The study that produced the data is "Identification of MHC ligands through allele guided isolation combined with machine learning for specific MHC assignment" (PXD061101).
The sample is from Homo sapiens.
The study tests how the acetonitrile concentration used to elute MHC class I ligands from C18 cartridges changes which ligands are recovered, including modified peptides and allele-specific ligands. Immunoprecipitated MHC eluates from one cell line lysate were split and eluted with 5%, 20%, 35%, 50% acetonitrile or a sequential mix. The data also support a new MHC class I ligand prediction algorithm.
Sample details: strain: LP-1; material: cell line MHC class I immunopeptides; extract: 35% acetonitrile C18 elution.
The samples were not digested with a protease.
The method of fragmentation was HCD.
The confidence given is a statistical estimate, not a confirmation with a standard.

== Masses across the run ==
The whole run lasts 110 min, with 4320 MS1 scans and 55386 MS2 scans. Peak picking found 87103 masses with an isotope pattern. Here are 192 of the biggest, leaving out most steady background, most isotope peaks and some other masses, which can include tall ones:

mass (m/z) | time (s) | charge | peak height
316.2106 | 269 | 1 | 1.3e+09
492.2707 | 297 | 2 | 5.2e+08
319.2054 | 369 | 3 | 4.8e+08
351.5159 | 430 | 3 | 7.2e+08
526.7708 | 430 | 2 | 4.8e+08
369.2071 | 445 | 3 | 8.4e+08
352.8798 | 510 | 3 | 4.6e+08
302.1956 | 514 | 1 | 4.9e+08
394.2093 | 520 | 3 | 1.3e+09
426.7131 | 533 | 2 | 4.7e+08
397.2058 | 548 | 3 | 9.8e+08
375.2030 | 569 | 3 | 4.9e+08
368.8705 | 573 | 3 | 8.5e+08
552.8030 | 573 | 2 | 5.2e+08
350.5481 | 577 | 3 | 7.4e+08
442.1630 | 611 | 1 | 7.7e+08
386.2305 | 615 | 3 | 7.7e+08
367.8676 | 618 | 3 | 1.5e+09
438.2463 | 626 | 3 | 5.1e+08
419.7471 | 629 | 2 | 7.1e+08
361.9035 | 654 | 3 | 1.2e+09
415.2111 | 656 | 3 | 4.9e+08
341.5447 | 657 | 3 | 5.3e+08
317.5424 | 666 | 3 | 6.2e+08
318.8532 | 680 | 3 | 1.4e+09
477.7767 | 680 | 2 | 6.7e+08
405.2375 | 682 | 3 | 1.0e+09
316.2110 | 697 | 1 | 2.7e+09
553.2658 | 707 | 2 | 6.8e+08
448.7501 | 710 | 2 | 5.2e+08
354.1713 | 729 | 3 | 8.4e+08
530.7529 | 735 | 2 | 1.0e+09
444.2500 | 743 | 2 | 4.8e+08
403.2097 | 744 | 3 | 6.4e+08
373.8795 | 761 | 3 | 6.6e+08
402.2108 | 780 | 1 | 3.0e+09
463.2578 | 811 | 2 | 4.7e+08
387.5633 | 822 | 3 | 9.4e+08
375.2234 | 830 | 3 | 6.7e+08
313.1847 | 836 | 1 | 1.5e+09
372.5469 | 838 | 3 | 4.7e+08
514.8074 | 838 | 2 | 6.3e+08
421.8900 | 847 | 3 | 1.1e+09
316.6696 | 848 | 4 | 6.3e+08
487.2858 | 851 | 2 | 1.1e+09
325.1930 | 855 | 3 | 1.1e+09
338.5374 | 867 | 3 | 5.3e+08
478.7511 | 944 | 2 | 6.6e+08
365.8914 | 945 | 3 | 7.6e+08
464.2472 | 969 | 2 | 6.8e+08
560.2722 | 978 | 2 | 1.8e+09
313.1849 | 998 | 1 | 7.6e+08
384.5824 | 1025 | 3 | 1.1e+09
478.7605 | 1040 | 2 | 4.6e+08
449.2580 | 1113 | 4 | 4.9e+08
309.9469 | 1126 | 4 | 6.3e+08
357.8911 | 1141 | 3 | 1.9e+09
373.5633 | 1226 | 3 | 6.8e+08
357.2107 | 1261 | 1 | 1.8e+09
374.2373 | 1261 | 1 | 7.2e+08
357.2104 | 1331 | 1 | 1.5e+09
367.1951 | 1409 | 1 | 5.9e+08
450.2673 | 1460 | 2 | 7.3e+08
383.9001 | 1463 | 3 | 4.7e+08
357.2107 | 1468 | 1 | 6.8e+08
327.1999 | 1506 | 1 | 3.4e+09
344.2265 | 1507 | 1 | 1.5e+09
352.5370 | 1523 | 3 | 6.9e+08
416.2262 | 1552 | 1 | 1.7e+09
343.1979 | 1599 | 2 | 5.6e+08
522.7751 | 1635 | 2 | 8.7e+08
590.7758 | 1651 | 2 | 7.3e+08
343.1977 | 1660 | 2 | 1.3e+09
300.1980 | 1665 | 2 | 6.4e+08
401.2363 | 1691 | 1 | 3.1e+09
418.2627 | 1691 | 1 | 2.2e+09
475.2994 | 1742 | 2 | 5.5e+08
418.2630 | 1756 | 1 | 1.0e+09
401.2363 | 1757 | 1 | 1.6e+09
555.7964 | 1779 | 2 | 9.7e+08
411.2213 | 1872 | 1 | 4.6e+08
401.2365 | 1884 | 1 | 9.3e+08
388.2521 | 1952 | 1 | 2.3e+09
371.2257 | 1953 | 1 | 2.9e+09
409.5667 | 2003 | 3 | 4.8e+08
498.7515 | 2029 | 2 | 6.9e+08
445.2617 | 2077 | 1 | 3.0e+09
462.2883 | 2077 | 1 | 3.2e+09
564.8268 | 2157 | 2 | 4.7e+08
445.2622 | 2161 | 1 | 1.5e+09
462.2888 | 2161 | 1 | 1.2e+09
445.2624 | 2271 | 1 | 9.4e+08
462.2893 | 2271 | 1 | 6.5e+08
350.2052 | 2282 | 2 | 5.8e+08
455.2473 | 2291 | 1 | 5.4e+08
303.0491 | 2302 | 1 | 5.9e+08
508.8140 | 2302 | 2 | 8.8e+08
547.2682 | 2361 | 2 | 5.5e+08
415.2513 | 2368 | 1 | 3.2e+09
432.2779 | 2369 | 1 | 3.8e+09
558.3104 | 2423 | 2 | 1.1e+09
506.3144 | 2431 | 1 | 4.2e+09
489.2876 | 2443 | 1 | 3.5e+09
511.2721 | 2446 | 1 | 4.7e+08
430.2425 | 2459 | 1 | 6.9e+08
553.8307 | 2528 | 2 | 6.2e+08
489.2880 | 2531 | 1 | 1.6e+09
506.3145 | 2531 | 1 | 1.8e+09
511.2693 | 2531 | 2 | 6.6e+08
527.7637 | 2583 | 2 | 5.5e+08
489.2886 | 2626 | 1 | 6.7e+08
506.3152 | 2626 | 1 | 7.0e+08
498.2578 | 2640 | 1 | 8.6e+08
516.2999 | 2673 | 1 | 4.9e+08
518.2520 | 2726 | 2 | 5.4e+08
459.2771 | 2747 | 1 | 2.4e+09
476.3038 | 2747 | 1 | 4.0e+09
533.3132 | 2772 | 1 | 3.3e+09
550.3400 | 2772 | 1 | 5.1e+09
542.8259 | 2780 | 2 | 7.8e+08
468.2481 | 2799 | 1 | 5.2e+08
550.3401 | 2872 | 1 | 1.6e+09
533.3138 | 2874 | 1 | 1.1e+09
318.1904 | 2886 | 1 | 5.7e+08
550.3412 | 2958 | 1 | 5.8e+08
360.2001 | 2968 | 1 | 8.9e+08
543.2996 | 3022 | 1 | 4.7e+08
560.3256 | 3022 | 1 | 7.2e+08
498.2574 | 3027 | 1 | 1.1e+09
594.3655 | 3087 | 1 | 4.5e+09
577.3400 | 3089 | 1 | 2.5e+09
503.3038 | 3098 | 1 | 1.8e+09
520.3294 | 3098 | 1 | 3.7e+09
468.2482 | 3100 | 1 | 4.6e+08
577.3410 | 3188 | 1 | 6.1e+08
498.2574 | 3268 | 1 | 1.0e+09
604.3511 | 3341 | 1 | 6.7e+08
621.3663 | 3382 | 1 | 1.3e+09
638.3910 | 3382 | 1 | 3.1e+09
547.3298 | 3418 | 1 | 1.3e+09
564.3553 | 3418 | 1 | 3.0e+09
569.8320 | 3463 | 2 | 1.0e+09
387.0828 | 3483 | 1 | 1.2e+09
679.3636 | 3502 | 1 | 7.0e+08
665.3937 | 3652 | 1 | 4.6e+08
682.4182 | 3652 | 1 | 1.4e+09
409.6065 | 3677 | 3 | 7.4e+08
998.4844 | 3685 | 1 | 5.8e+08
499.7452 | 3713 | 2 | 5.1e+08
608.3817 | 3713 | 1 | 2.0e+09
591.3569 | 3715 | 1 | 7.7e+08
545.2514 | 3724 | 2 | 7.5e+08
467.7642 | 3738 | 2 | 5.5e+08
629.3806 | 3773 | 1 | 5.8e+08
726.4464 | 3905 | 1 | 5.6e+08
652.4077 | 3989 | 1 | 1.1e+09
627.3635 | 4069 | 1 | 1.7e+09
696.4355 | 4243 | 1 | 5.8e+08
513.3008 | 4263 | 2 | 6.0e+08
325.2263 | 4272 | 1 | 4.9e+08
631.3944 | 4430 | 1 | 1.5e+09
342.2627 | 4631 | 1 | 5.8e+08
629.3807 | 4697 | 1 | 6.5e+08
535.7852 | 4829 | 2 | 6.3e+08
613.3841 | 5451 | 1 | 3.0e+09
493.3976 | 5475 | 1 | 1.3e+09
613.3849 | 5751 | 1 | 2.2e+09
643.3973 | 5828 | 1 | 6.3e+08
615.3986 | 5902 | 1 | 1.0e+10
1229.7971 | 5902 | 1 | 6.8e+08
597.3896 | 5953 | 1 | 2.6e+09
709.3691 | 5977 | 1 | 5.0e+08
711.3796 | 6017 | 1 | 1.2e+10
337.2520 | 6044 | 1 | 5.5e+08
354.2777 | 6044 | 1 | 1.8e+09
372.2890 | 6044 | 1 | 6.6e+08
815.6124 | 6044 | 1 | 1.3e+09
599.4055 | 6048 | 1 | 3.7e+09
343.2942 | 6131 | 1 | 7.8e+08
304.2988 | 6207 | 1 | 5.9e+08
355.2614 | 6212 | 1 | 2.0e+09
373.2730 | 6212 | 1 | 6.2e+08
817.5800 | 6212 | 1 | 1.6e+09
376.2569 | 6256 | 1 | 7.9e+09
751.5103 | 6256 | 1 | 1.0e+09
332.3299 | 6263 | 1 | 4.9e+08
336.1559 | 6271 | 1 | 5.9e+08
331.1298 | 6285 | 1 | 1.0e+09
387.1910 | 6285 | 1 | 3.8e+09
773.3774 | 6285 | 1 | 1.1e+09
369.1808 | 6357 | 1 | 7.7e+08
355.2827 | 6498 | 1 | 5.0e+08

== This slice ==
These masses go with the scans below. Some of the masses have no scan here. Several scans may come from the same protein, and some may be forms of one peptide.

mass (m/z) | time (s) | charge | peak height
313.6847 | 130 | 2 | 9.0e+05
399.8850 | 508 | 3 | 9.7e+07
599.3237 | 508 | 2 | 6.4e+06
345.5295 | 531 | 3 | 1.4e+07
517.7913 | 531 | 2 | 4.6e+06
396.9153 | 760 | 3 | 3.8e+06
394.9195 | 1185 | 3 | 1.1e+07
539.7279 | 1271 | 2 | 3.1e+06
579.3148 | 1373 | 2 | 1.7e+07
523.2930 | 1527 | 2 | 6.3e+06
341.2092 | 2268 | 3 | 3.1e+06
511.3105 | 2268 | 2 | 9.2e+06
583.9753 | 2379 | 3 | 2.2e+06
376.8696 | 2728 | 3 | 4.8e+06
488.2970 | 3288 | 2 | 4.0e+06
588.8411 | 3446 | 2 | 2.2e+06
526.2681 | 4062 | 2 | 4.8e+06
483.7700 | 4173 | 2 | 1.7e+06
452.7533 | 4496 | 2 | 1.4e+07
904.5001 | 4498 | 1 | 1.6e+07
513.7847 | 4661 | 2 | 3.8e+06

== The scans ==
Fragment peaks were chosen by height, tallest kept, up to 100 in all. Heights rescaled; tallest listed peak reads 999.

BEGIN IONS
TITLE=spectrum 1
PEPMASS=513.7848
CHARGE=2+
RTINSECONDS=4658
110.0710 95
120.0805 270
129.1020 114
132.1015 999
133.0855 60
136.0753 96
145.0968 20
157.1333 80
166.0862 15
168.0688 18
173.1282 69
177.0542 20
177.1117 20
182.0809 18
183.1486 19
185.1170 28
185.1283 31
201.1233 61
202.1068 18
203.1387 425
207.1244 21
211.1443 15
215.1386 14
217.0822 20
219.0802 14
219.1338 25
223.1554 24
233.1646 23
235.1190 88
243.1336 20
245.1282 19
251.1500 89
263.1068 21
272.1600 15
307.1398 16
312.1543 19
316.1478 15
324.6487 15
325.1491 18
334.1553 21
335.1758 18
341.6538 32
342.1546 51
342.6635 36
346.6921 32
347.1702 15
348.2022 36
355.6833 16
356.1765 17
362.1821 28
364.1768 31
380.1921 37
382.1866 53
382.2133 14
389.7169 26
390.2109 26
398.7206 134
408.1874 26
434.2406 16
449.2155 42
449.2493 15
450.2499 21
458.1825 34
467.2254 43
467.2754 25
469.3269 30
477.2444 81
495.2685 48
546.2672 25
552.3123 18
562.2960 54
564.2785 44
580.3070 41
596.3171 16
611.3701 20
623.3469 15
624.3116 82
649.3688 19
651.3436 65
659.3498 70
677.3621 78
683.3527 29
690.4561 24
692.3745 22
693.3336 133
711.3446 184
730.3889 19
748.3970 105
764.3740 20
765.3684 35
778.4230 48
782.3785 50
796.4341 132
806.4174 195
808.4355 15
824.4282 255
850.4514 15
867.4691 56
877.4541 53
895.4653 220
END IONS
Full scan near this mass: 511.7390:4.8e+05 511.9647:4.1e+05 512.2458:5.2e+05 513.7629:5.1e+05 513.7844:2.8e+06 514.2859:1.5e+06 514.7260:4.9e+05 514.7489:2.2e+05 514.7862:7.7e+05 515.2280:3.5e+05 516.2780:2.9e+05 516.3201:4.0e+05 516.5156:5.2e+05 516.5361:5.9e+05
Fragment ions:
132.1015  y1+
203.1387  y2+
245.1282  b2+
382.1866  b3+
495.2685  b4+
624.3116  b5+
711.3446  b6+
356.1765  b6++
824.4282  b7+
895.4653  b8+
185.1283  y2-H2O+
364.1768  b3-H2O+
693.3336  b6-H2O+
347.1702  b6-H2O++
806.4174  b7-H2O+
877.4541  b8-H2O+
467.2754  a4+
596.3171  a5+
683.3527  a6+
796.4341  a7+
867.4691  a8+
173.1282  int(SL-CO)
201.1233  int(SL)
207.1244  int(PH-CO)
215.1386  int(LE-CO)
217.0822  int(ES)
223.1554  int(HL-CO)
235.1190  int(PH)
243.1336  int(LE)
251.1500  int(HL)
272.1600  int(SLA)
348.2022  int(PHL)
362.1821  int(HLE-H2O)
380.1921  int(HLE)
467.2254  int(HLES)
477.2444  int(PHLE)
564.2785  int(PHLES)
677.3621  int(PHLESL)
110.0710  imm H
120.0805  imm F
Best hit: FPHLESLAL
P(correct): 0.99
Protein: Gamma-tubulin complex component 5 (TUBGCP5, Q96RT8)

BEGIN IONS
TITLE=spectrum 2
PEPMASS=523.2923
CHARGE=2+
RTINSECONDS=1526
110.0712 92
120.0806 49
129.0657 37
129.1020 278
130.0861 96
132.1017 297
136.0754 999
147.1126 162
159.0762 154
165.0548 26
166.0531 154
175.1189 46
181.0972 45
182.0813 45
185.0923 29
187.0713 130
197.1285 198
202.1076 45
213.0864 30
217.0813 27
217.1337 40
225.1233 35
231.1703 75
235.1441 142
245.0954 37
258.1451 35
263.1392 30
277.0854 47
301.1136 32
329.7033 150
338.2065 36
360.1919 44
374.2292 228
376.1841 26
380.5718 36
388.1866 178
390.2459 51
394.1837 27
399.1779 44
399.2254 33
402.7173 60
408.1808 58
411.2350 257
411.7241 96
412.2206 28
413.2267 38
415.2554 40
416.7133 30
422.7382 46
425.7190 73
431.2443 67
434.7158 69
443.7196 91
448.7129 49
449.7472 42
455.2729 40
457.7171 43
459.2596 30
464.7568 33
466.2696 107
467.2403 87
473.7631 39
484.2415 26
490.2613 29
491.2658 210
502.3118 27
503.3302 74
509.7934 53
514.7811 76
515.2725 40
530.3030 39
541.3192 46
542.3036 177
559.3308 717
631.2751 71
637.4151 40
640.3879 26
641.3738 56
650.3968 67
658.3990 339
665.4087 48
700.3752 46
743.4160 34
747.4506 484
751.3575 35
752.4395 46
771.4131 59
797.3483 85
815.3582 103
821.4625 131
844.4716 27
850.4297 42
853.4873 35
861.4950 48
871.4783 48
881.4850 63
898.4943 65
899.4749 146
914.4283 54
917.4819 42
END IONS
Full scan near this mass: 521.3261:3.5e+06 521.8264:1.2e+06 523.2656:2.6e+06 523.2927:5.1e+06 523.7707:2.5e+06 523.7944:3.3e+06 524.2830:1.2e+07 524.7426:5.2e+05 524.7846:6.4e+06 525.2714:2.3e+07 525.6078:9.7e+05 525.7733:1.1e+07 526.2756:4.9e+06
Fragment ions:
147.1126  y1+
502.3118  y4+
559.3308  y5+
658.3990  y6+
329.7033  y6++
821.4625  y7+
411.2350  y7++
225.1233  b2+
388.1866  b3+
700.3752  b6+
771.4131  b7+
899.4749  b8+
129.1020  y1-H2O+
130.0861  y1-NH3+
258.1451  y2-NH3+
542.3036  y5-NH3+
641.3738  y6-NH3+
402.7173  y7-NH3++
459.2596  y8-NH3++
197.1285  a2+
360.1919  a3+
743.4160  a7+
871.4783  a8+
514.7811  p-NH3++
235.1441  int(YV-CO)
263.1392  int(YV)
413.2267  int(GRAQ)
136.0754  imm Y
Best hit: (-17.03)-QIYVGRAQK
P(correct): 0.99
Protein: Polyadenylate-binding protein 1 (PABPC1, P11940) (or a close relative)

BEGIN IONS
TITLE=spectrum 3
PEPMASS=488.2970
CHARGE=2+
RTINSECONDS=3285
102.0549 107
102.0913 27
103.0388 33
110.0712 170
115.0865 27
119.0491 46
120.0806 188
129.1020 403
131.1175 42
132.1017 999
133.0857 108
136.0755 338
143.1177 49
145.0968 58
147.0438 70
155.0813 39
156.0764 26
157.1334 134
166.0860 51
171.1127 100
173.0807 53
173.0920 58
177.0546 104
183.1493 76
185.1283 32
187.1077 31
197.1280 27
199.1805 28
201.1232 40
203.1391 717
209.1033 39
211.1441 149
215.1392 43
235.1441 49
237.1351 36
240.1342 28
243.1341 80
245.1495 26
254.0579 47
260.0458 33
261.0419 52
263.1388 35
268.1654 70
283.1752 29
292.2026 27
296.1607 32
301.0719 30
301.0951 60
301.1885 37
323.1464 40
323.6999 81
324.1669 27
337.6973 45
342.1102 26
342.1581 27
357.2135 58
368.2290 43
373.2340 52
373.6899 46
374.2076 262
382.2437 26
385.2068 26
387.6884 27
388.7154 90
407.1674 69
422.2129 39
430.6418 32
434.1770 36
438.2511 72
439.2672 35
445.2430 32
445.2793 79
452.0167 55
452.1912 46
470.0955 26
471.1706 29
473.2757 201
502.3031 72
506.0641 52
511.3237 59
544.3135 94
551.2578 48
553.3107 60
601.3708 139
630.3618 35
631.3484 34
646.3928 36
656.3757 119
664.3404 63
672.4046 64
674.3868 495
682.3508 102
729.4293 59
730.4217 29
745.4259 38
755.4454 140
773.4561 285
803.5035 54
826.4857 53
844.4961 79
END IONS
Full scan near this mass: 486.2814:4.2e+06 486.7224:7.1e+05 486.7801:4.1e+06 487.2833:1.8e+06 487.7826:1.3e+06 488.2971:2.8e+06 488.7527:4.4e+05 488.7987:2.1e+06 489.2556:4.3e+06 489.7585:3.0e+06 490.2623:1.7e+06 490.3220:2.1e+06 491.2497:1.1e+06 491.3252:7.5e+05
Fragment ions:
132.1017  y1+
203.1391  y2+
803.5035  y7+
173.0920  b2+
301.1885  b3+
511.3237  b5+
674.3868  b6+
337.6973  b6++
773.4561  b7+
844.4961  b8+
185.1283  y2-H2O+
155.0813  b2-H2O+
283.1752  b3-H2O+
656.3757  b6-H2O+
755.4454  b7-H2O+
826.4857  b8-H2O+
145.0968  a2+
646.3928  a6+
143.1177  int(VA-CO)
171.1127  int(VA)
183.1493  int(PL-CO)
211.1441  int(PL)
235.1441  int(YV-CO)
263.1388  int(YV)
374.2076  int(PLY)
473.2757  int(PLYV)
502.3031  int(KPLY)
544.3135  int(PLYVA)
136.0755  imm Y
Best hit: ATKPLYVAL
P(correct): 0.99
Protein: Polyadenylate-binding protein 1 (PABPC1, P11940) (or a close relative)

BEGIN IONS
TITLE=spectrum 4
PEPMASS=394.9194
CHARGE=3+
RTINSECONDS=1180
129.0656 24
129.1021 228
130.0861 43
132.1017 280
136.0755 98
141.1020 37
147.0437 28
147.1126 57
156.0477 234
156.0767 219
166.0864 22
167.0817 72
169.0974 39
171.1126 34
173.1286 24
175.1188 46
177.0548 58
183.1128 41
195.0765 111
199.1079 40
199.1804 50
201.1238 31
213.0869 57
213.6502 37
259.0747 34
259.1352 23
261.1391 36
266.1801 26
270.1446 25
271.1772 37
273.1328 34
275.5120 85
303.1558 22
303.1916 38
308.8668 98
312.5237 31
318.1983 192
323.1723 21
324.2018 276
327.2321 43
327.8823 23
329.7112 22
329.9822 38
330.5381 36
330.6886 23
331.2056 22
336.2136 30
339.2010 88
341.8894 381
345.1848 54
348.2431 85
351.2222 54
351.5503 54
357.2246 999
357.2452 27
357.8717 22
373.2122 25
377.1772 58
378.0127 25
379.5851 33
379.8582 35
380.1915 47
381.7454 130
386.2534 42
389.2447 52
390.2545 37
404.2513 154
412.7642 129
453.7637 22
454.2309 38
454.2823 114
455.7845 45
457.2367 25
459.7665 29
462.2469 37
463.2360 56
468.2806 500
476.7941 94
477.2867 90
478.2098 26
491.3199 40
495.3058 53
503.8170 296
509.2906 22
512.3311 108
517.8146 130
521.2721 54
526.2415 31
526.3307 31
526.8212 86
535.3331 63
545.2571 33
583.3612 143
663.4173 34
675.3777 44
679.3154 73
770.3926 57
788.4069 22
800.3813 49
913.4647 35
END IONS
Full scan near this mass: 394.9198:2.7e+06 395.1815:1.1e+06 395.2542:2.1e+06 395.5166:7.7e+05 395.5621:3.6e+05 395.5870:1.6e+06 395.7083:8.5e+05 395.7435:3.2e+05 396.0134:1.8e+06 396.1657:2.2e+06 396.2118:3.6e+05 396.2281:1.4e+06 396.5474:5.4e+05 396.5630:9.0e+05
Fragment ions:
132.1017  y1+
535.3331  y8++
357.2246  y8+++
213.6502  b3++
348.2431  b5++
412.7642  b6++
476.7941  b7++
526.3307  b8++
526.8212  y8-NH3++
404.2513  b6-NH3++
468.2806  b7-NH3++
517.8146  b8-NH3++
389.2447  p-NH3+++
Best hit: LRRLREQVL
P(correct): 0.99
Protein: Chromodomain-helicase-DNA-binding protein 8 (CHD8, Q9HCK8)

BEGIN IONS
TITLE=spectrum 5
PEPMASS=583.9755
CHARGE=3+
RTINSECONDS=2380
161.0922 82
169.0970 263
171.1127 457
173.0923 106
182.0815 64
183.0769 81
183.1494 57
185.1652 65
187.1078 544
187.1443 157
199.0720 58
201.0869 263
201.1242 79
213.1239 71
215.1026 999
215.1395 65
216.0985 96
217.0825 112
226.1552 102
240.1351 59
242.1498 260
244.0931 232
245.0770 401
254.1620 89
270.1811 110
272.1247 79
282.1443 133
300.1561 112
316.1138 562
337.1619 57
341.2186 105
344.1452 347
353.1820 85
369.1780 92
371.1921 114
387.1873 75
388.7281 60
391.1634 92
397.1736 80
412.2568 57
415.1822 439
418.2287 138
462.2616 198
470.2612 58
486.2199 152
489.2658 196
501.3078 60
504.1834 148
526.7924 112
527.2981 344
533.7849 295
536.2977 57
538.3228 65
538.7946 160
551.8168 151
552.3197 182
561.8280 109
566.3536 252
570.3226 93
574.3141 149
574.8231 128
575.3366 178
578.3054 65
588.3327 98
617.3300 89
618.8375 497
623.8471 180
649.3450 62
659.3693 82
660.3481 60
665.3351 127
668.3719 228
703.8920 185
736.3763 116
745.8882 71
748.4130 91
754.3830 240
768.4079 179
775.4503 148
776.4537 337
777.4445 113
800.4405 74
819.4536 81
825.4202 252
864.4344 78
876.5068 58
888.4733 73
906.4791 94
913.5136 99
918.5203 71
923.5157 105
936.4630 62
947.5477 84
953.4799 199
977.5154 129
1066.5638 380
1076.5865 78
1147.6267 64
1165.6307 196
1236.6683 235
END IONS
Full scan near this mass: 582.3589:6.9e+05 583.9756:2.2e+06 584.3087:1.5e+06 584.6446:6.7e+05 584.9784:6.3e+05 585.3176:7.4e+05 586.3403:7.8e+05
Fragment ions:
161.0922  y2+
418.2287  y4+
489.2658  y5+
617.3300  y6+
754.3830  y7+
825.4202  y8+
953.4799  y9+
1066.5638  y10+
533.7849  y10++
1165.6307  y11+
1236.6683  y12+
618.8375  y12++
668.3719  y13++
703.8920  y14++
768.4079  y15++
215.1026  b2+
344.1452  b3+
415.1822  b4+
272.1247  y3-H2O+
736.3763  y7-H2O+
369.1780  y7-NH3++
1147.6267  y11-H2O+
574.3141  y11-H2O++
659.3693  y13-H2O++
397.1736  b4-H2O+
187.1078  a2+
387.1873  a4+
578.3054  p-NH3+++
171.1127  int(AV)
173.0923  int(EA-CO)
183.0769  int(EA-H2O)
201.0869  int(EA)
217.0825  int(DE-CO)
242.1498  int(LQ)
245.0770  int(DE)
270.1811  int(VAV)
282.1443  int(EAV-H2O)
300.1561  int(EAV)
316.1138  int(DEA)
337.1619  int(QAH)
341.2186  int(VLQ)
371.1921  int(EAVA)
412.2568  int(AVLQ)
Best hit: VDEAVAVLQAHQAKEAA
P(correct): 0.99
Protein: Polyadenylate-binding protein 1 (PABPC1, P11940)

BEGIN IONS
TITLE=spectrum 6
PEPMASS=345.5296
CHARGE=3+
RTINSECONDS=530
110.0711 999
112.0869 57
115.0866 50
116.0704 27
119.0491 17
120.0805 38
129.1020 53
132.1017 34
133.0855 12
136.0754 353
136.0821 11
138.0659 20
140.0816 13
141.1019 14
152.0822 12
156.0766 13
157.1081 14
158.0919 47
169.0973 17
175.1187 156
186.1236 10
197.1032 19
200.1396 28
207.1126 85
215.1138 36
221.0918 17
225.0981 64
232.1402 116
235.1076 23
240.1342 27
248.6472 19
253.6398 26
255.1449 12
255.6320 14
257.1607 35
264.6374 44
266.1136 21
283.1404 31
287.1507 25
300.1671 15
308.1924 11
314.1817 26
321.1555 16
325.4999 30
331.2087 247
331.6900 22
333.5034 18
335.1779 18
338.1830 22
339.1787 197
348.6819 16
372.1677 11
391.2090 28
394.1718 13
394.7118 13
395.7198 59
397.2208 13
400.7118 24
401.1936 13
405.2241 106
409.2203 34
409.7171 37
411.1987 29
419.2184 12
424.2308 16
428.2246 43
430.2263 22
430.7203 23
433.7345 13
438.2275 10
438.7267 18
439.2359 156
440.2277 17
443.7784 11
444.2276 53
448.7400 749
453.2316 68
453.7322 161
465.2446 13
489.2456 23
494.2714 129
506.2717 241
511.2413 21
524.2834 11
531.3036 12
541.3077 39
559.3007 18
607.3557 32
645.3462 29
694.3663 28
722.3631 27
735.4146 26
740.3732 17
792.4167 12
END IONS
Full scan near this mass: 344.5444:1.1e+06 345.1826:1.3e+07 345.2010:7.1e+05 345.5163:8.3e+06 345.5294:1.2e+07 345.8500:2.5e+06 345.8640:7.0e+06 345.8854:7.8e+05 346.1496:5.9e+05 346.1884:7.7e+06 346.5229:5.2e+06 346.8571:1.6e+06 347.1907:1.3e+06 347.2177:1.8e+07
Fragment ions:
175.1187  y1+
232.1402  y2+
331.2087  y3+
494.2714  y4+
607.3557  y5+
735.4146  y6+
300.1671  b3+
428.2246  b4+
541.3077  b5+
157.1081  y1-H2O+
158.0919  y1-NH3+
215.1138  y2-NH3+
314.1817  y3-NH3+
283.1404  b3-NH3+
411.1987  b4-NH3+
524.2834  b5-NH3+
112.0869  imm R-NH3
136.0754  imm Y
Best hit: NGKQIYVGR
P(correct): 0.99
Protein: Polyadenylate-binding protein 1 (PABPC1, P11940) (or a close relative)

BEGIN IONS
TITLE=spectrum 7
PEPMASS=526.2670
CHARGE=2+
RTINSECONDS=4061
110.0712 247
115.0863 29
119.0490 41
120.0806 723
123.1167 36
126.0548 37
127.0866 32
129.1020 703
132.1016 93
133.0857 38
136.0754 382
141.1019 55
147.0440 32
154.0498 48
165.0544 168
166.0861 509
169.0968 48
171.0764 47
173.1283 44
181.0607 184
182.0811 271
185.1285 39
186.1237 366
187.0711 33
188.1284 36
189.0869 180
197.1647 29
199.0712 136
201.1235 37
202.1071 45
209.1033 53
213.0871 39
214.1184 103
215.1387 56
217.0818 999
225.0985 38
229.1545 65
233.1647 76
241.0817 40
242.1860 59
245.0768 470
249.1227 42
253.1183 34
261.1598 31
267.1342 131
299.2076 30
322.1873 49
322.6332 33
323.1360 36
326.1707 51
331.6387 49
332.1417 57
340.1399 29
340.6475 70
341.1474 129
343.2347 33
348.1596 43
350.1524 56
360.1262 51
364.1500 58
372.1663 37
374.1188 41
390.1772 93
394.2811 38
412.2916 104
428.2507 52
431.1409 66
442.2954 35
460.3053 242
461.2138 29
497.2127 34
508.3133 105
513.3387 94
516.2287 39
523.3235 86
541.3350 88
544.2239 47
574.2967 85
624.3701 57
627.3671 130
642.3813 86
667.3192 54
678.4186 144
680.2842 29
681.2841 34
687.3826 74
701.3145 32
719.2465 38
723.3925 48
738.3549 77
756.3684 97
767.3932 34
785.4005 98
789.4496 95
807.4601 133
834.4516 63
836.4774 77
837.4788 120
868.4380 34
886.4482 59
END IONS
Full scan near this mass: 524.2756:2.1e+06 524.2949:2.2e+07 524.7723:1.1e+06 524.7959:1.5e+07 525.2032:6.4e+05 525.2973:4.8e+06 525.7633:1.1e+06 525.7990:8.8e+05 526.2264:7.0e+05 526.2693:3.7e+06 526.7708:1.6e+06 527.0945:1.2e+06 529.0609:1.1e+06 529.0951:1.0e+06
Fragment ions:
166.0861  y1+
267.1342  y2+
508.3133  y4+
678.4186  y6+
807.4601  y7+
245.0768  b2+
374.1188  b3+
431.1409  b4+
544.2239  b5+
785.4005  b7+
886.4482  b8+
249.1227  y2-H2O+
789.4496  y7-H2O+
767.3932  b7-H2O+
868.4380  b8-H2O+
217.0818  a2+
516.2287  a5+
299.2076  int(GLK)
343.2347  int(KLT)
412.2916  int(GLKL)
428.2507  int(EGLK)
120.0806  imm F
Best hit: DEEGLKLTF
P(correct): 0.99
Protein: Chromodomain-helicase-DNA-binding protein 8 (CHD8, Q9HCK8)

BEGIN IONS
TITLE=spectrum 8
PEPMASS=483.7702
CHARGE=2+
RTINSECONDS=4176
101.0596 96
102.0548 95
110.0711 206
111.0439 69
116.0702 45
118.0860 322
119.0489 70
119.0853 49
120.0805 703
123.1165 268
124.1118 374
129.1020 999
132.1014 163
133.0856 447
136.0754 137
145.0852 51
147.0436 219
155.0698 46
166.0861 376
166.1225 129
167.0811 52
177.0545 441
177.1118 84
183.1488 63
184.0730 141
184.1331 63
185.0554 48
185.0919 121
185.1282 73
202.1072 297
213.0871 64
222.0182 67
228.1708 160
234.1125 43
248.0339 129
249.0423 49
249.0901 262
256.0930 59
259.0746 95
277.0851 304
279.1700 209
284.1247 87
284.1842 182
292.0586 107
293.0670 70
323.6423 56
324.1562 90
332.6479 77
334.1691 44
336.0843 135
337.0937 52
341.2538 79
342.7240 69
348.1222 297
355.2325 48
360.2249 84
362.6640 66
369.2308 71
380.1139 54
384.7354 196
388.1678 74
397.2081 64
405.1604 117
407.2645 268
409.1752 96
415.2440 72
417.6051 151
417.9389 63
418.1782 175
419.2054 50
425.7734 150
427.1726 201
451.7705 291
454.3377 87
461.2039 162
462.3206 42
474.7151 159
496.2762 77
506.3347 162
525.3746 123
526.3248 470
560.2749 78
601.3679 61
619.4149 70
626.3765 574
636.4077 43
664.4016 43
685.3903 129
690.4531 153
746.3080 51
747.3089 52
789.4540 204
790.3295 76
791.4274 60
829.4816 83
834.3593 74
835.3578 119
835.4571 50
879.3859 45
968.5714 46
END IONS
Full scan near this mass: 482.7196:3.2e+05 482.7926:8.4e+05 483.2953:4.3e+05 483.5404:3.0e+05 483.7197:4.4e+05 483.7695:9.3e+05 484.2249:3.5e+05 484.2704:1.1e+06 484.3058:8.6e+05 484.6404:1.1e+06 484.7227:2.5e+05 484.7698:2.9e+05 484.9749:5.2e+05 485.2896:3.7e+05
Fragment ions:
166.0861  y1+
279.1700  y2+
407.2645  y3+
506.3347  y4+
619.4149  y5+
690.4531  y6+
277.0851  b2+
348.1222  b3+
461.2039  b4+
560.2749  b5+
213.0871  b2-CH4SO+
259.0746  b2-H2O+
284.1247  b3-CH4SO+
397.2081  b4-CH4SO+
496.2762  b5-CH4SO+
249.0901  a2+
451.7705  p-CH4SO++
341.2538  int(LVK)
454.3377  int(LVKL)
102.0548  imm E
120.0805  imm F
Best hit: M(+15.99)EALVKLF
P(correct): 0.99
Protein: Diacylglycerol O-acyltransferase 2 (DGAT2, Q96PD7)

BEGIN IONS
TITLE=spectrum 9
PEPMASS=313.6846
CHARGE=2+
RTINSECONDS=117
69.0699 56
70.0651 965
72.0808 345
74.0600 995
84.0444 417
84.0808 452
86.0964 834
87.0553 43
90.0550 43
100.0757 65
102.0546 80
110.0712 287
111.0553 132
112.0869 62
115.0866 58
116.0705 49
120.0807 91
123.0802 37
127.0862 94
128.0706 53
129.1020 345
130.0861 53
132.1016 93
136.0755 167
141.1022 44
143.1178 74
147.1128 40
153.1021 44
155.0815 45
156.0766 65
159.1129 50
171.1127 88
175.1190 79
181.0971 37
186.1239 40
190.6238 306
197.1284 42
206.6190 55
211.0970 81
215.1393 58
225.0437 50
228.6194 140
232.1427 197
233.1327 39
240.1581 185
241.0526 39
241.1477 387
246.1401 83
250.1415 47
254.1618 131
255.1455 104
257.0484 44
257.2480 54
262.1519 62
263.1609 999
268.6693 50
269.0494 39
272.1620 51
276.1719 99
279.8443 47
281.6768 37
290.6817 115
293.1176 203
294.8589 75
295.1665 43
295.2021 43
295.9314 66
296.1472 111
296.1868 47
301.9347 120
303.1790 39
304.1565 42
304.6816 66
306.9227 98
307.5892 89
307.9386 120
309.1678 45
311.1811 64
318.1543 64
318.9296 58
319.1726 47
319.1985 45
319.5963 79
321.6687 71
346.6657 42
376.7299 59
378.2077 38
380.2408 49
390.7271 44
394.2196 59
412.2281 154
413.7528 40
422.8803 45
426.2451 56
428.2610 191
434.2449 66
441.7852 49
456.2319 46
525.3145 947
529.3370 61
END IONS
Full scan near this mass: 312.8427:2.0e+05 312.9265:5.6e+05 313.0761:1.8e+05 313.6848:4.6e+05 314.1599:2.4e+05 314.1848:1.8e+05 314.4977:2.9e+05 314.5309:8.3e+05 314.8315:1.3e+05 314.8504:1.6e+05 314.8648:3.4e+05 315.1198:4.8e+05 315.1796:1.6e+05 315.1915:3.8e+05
Fragment ions: no assignments
Best hit: none found

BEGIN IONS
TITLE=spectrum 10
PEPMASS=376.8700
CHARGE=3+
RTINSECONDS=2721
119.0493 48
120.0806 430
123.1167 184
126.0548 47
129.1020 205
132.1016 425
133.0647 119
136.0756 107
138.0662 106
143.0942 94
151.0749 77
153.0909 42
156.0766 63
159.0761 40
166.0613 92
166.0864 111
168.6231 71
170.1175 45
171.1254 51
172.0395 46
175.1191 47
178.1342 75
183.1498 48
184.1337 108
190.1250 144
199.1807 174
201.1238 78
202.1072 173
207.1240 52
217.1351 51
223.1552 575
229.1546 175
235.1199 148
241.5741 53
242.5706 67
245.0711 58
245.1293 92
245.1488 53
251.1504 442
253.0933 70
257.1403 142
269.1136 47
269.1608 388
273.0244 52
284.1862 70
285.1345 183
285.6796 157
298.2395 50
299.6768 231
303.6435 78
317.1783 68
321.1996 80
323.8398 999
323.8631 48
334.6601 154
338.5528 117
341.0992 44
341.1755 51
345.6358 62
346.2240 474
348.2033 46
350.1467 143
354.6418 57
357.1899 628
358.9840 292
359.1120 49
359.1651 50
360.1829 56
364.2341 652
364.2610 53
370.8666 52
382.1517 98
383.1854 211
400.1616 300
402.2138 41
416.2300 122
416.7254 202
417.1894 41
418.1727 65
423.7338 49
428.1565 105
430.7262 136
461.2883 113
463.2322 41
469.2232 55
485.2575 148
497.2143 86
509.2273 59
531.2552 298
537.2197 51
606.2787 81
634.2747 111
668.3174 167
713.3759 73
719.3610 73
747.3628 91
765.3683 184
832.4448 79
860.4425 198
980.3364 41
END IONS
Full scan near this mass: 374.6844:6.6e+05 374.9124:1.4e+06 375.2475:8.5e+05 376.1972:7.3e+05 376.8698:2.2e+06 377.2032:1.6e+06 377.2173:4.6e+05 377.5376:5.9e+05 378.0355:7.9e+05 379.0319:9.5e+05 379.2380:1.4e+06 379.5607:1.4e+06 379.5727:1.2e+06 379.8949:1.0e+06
Fragment ions:
132.1016  y1+
269.1608  y2+
416.2300  y3+
531.2552  y4+
668.3174  y5+
334.6601  y5++
765.3683  y6+
383.1854  y6++
251.1504  b2+
364.2341  b3+
461.2883  b4+
299.6768  b5++
713.3759  b6+
357.1899  b6++
860.4425  b7+
430.7262  b7++
747.3628  y6-H2O+
346.2240  b3-H2O+
223.1552  a2+
832.4448  a7+
370.8666  p-H2O+++
207.1240  int(PH-CO)
235.1199  int(PH)
253.0933  int(HD)
257.1403  int(FH-CO)
285.1345  int(FH)
348.2033  int(IPH)
350.1467  int(PHD)
400.1616  int(HDF)
463.2322  int(IPHD)
497.2143  int(PHDF)
537.2197  int(HDFH)
634.2747  int(PHDFH)
120.0806  imm F
Best hit: HIIPHDFHL
P(correct): 0.99
Protein: Chromodomain-helicase-DNA-binding protein 8 (CHD8, Q9HCK8)

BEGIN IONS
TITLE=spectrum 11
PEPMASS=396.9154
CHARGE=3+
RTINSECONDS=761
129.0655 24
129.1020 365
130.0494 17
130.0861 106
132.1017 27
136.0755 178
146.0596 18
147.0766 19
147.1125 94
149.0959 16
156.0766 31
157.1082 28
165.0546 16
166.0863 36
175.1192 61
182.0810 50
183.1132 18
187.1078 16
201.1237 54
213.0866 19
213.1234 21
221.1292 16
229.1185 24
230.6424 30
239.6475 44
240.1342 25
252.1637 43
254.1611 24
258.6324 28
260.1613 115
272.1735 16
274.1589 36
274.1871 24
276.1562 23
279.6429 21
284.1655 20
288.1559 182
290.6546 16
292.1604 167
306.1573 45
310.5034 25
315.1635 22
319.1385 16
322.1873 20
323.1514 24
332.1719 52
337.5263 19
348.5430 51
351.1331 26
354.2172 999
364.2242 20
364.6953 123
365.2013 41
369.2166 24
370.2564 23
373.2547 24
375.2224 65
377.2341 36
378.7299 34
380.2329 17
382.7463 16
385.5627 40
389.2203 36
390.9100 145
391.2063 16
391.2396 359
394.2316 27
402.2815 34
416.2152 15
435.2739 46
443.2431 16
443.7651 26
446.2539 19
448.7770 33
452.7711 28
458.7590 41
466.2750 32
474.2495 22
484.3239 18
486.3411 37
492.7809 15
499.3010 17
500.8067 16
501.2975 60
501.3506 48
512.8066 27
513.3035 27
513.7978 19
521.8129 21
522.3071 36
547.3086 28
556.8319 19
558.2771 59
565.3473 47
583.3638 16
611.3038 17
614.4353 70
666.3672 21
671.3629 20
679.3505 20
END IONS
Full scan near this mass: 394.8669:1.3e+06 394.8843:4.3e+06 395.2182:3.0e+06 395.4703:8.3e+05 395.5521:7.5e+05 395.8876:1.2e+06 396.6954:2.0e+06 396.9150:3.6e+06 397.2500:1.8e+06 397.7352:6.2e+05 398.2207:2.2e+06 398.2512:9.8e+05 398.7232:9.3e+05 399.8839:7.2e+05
Fragment ions:
147.1125  y1+
402.2815  y3+
501.3506  y4+
614.4353  y5+
230.6424  b3++
288.1559  b4++
394.2316  b6++
443.7651  b7++
521.8129  b8++
129.1020  y1-H2O+
130.0861  y1-NH3+
484.3239  y4-NH3+
558.2771  b4-NH3+
279.6429  b4-NH3++
671.3629  b5-NH3+
512.8066  b8-H2O++
513.3035  b8-NH3++
390.9100  p-H2O+++
391.2396  p-NH3+++
Best hit: RFRDIVVRK
P(correct): 0.99
Protein: Chromodomain Y-like protein 2 (CDYL2, Q8N8U2)

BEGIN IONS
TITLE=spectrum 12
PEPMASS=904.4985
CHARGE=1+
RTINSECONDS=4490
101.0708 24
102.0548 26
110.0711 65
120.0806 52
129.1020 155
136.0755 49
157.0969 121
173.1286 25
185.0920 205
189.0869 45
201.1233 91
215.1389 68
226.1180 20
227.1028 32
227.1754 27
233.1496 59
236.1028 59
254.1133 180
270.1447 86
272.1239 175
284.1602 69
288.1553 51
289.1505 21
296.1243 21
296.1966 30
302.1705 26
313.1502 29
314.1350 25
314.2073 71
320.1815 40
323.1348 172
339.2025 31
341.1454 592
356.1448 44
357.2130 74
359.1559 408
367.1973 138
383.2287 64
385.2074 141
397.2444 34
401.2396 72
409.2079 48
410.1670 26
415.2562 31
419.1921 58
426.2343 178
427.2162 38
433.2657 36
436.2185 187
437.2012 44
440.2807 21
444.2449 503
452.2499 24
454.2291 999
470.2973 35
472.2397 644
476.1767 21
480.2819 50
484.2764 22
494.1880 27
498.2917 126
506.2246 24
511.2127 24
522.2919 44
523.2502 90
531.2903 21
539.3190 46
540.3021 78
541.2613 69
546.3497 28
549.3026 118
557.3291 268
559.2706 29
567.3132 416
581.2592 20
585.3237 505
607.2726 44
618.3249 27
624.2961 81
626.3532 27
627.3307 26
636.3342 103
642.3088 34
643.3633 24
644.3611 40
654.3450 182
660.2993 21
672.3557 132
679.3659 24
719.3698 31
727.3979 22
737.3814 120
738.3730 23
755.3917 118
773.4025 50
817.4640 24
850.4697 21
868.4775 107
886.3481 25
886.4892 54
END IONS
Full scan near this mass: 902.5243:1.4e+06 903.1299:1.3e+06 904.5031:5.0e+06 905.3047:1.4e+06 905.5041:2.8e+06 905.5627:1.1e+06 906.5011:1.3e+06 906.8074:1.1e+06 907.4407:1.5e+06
Fragment ions:
233.1496  y2+
320.1815  y3+
433.2657  y4+
546.3497  y5+
817.4640  y8+
185.0920  b2+
272.1239  b3+
359.1559  b4+
472.2397  b5+
585.3237  b6+
672.3557  b7+
773.4025  b8+
215.1389  y2-H2O+
302.1705  y3-H2O+
415.2562  y4-H2O+
341.1454  b4-H2O+
454.2291  b5-H2O+
567.3132  b6-H2O+
654.3450  b7-H2O+
755.3917  b8-H2O+
157.0969  a2+
444.2449  a5+
557.3291  a6+
644.3611  a7+
886.4892  p-H2O+
173.1286  int(SI-CO)
189.0869  int(ST)
201.1233  int(SI)
227.1754  int(IL)
270.1447  int(SSI-H2O)
288.1553  int(SSI)
296.1966  int(SIL-H2O)
314.2073  int(SIL)
385.2074  int(PSSI)
401.2396  int(SSIL)
498.2917  int(PSSIL)
Best hit: SPSSILSTL
P(correct): 0.99
Protein: Securin (PTTG1, O95997) (or a close relative)

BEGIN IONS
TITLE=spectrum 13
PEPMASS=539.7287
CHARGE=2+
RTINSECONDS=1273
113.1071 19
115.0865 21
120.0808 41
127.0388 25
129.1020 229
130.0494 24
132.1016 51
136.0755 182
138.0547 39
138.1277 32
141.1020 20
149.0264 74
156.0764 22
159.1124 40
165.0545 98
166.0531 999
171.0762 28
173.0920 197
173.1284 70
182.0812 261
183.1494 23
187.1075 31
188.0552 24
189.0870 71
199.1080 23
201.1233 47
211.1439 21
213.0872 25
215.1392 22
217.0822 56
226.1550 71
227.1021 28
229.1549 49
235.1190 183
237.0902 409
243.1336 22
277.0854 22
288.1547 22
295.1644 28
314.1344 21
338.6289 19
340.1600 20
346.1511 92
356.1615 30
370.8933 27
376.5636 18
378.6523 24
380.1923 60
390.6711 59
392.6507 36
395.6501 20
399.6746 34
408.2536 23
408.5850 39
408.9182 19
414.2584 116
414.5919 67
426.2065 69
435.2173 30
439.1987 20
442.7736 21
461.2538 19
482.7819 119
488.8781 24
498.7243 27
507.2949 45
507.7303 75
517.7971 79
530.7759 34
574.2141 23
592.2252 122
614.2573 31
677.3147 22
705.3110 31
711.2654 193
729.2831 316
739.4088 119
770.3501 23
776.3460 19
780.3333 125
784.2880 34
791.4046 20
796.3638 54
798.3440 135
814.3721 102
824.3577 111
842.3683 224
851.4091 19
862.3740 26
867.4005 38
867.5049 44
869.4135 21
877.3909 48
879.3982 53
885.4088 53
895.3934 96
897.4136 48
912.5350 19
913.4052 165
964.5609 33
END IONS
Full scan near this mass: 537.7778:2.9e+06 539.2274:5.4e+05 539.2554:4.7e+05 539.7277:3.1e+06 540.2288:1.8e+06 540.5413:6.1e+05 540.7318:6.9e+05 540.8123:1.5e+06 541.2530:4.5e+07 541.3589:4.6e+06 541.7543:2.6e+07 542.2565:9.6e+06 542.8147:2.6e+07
Fragment ions:
166.0531  y1+
237.0902  y2+
235.1190  b2+
614.2573  b5+
729.2831  b6+
842.3683  b7+
913.4052  b8+
173.0920  y2-CH4SO+
877.3909  y8-CH4SO+
346.1511  b3-H2O+
824.3577  b7-H2O+
895.3934  b8-H2O+
814.3721  a7+
885.4088  a8+
507.7303  p-CH4SO++
189.0870  int(ES-CO)
199.1080  int(PE-CO)
217.0822  int(ES)
227.1021  int(PE)
314.1344  int(PES)
592.2252  int(PESYD)
705.3110  int(PESYDI)
136.0755  imm Y
Best hit: HPESYDIAM(+15.99)
P(correct): 0.99
Protein: S1 RNA-binding domain-containing protein 1 (SRBD1, Q8N5C6)

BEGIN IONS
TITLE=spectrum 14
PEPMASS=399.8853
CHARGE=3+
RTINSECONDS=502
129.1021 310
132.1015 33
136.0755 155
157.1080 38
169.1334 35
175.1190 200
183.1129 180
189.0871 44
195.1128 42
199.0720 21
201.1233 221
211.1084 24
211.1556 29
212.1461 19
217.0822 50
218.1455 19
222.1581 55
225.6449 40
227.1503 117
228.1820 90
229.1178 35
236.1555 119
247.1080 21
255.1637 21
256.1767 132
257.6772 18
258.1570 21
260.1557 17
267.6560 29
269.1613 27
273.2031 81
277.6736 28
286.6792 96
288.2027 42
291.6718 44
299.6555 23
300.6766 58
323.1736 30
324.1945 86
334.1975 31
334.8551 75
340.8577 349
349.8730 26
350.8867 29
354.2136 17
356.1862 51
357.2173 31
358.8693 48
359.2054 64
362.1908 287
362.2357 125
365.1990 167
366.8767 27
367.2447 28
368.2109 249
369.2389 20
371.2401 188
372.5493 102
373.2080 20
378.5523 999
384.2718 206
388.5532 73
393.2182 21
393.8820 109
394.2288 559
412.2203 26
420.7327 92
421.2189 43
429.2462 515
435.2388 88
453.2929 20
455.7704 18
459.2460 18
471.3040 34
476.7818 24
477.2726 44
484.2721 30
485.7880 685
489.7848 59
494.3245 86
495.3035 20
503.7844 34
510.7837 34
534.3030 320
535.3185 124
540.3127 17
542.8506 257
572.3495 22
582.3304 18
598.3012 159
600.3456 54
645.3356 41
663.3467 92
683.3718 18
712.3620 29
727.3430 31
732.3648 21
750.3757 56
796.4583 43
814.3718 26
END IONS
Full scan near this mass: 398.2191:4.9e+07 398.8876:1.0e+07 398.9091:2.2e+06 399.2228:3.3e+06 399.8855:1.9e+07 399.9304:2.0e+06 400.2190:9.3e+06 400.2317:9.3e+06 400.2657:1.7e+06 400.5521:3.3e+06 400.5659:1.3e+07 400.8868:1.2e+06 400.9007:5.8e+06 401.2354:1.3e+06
Fragment ions:
132.1015  y1+
288.2027  y2+
435.2388  y3+
598.3012  y4+
299.6555  y4++
727.3430  y5+
814.3718  y6+
256.1767  b2+
384.2718  b3+
471.3040  b4+
236.1555  b4++
600.3456  b5+
300.6766  b5++
371.2401  y3-CH4SO+
534.3030  y4-CH4SO+
267.6560  y4-CH4SO++
663.3467  y5-CH4SO+
750.3757  y6-CH4SO+
367.2447  b3-NH3+
453.2929  b4-H2O+
227.1503  b4-H2O++
582.3304  b5-H2O+
291.6718  b5-H2O++
228.1820  a2+
572.3495  a5+
378.5523  p-CH4SO+++
393.8820  p-H2O+++
136.0755  imm Y
Best hit: RVKSEYM(+15.99)RL
P(correct): 0.99
Protein: Histone-lysine N-methyltransferase EZH2 (EZH2, Q15910)

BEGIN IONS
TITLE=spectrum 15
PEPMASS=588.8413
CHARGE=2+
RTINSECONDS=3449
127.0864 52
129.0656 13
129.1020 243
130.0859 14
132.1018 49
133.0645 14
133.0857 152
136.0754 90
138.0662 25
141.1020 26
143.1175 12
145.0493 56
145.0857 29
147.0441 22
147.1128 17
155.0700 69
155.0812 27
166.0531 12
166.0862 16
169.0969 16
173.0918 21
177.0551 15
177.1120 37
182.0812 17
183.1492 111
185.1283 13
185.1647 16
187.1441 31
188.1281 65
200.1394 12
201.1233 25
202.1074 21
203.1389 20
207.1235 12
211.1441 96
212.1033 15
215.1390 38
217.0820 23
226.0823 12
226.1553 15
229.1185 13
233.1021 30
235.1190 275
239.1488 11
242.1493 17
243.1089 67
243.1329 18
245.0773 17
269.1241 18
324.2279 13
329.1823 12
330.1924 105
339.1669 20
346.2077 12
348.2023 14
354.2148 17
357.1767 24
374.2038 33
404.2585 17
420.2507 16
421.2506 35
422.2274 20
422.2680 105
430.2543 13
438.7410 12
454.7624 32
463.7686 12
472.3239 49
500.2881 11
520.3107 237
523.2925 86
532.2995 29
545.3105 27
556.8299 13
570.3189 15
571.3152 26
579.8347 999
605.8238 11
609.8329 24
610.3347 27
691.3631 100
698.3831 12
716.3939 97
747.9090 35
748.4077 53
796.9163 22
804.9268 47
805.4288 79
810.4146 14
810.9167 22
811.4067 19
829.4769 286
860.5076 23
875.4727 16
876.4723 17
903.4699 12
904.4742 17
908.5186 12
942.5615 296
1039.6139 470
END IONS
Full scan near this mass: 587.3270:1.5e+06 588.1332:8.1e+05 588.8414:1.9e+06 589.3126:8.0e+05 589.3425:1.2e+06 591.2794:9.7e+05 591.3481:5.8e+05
Fragment ions:
132.1018  y1+
203.1389  y2+
472.3239  y4+
716.3939  y6+
829.4769  y7+
942.5615  y8+
1039.6139  y9+
520.3107  y9++
235.1190  b2+
348.2023  b3+
523.2925  b9++
185.1283  y2-H2O+
570.3189  y5-NH3+
698.3831  y6-H2O+
330.1924  b3-H2O+
422.2274  b7-H2O++
207.1235  a2+
579.8347  p-H2O++
183.1492  int(PL-CO)
211.1441  int(PL)
215.1390  int(LE-CO)
217.0820  int(ED-CO)
243.1329  int(LE)
245.0773  int(ED)
324.2279  int(PLL)
Best hit: HPLLEDRLAL
P(correct): 0.99
Protein: Chromodomain-helicase-DNA-binding protein 8 (CHD8, Q9HCK8)

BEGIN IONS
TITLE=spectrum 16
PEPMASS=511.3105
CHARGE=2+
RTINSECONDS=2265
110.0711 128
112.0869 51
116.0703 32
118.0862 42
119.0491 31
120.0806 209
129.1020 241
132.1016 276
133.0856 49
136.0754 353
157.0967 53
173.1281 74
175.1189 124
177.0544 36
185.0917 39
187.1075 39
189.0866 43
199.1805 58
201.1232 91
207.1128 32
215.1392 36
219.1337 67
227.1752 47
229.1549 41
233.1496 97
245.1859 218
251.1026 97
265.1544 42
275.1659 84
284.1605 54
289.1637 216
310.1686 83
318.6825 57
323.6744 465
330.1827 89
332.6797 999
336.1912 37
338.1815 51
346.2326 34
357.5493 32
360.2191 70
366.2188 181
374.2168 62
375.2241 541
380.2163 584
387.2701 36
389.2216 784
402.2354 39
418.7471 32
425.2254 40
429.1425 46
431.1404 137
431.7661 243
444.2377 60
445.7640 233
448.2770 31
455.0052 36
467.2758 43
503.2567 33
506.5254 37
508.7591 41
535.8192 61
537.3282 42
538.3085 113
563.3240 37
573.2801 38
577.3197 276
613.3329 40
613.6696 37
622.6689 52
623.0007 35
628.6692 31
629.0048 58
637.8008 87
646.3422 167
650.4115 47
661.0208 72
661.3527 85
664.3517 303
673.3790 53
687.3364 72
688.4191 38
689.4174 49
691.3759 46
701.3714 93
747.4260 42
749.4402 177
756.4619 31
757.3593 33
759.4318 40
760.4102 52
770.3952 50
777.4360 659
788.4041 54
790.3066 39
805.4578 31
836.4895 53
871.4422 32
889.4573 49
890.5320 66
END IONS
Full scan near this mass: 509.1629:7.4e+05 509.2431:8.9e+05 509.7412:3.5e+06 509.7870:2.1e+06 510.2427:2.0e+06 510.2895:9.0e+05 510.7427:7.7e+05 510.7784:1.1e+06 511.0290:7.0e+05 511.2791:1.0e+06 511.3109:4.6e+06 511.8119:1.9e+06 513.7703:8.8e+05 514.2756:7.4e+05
Fragment ions:
132.1016  y1+
245.1859  y2+
185.0917  b2+
577.3197  b5+
289.1637  b5++
664.3517  b6+
332.6797  b6++
777.4360  b7+
389.2216  b7++
445.7640  b8++
227.1752  y2-H2O+
646.3422  b6-H2O+
323.6744  b6-H2O++
759.4318  b7-H2O+
760.4102  b7-NH3+
380.2163  b7-H2O++
157.0967  a2+
749.4402  a7+
173.1281  int(SL-CO)
201.1232  int(SL)
338.1815  int(HSL)
110.0711  imm H
112.0869  imm R-NH3
Best hit: SPRVHSLIL
P(correct): 0.90
Protein: Maspardin (SPG21, Q9NZD8)

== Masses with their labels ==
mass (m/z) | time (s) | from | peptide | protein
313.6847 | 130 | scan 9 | unknown | -
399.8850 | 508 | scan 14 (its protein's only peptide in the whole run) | RVKSEYM(+15.99)RL | EZH2 (rests on one peptide)
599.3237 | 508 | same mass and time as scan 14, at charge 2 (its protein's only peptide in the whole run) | RVKSEYM(+15.99)RL | EZH2 (rests on one peptide)
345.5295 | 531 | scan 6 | NGKQIYVGR | PABPC1 (or a close relative)
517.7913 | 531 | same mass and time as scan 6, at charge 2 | NGKQIYVGR | PABPC1 (or a close relative)
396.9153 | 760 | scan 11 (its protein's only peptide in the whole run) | RFRDIVVRK | CDYL2 (rests on one peptide)
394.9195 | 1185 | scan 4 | LRRLREQVL | CHD8
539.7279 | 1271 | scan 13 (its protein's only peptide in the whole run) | HPESYDIAM(+15.99) | SRBD1 (rests on one peptide)
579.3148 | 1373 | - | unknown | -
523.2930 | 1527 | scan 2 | (-17.03)-QIYVGRAQK | PABPC1 (or a close relative)
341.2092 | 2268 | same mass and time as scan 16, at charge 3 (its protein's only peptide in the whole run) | SPRVHSLIL | SPG21 (rests on one peptide)
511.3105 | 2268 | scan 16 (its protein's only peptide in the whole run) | SPRVHSLIL | SPG21 (rests on one peptide)
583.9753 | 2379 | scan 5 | VDEAVAVLQAHQAKEAA | PABPC1
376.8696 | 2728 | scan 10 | HIIPHDFHL | CHD8
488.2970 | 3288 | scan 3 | ATKPLYVAL | PABPC1 (or a close relative)
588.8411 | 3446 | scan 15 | HPLLEDRLAL | CHD8
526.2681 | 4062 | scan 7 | DEEGLKLTF | CHD8
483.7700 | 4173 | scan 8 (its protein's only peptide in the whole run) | M(+15.99)EALVKLF | DGAT2 (rests on one peptide)
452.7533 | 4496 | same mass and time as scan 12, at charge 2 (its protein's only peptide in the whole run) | SPSSILSTL | PTTG1 (or a close relative) (rests on one peptide)
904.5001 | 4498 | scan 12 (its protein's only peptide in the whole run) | SPSSILSTL | PTTG1 (or a close relative) (rests on one peptide)
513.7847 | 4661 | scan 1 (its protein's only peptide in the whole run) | FPHLESLAL | TUBGCP5 (rests on one peptide)

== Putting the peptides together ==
- Scans 2, 3, 5 and 6: 4 peptides of Polyadenylate-binding protein 1 (PABPC1, P11940). These scans cover residues 257-268, 359-367 and 607-623 of its 636 residues. 3 of the peptides could also come from a close relative.
- Scans 4, 7, 10 and 15: 4 peptides of Chromodomain-helicase-DNA-binding protein 8 (CHD8, Q9HCK8). These scans cover residues 1117-1125, 1893-1901, 1903-1912 and 2257-2265 of its 2581 residues.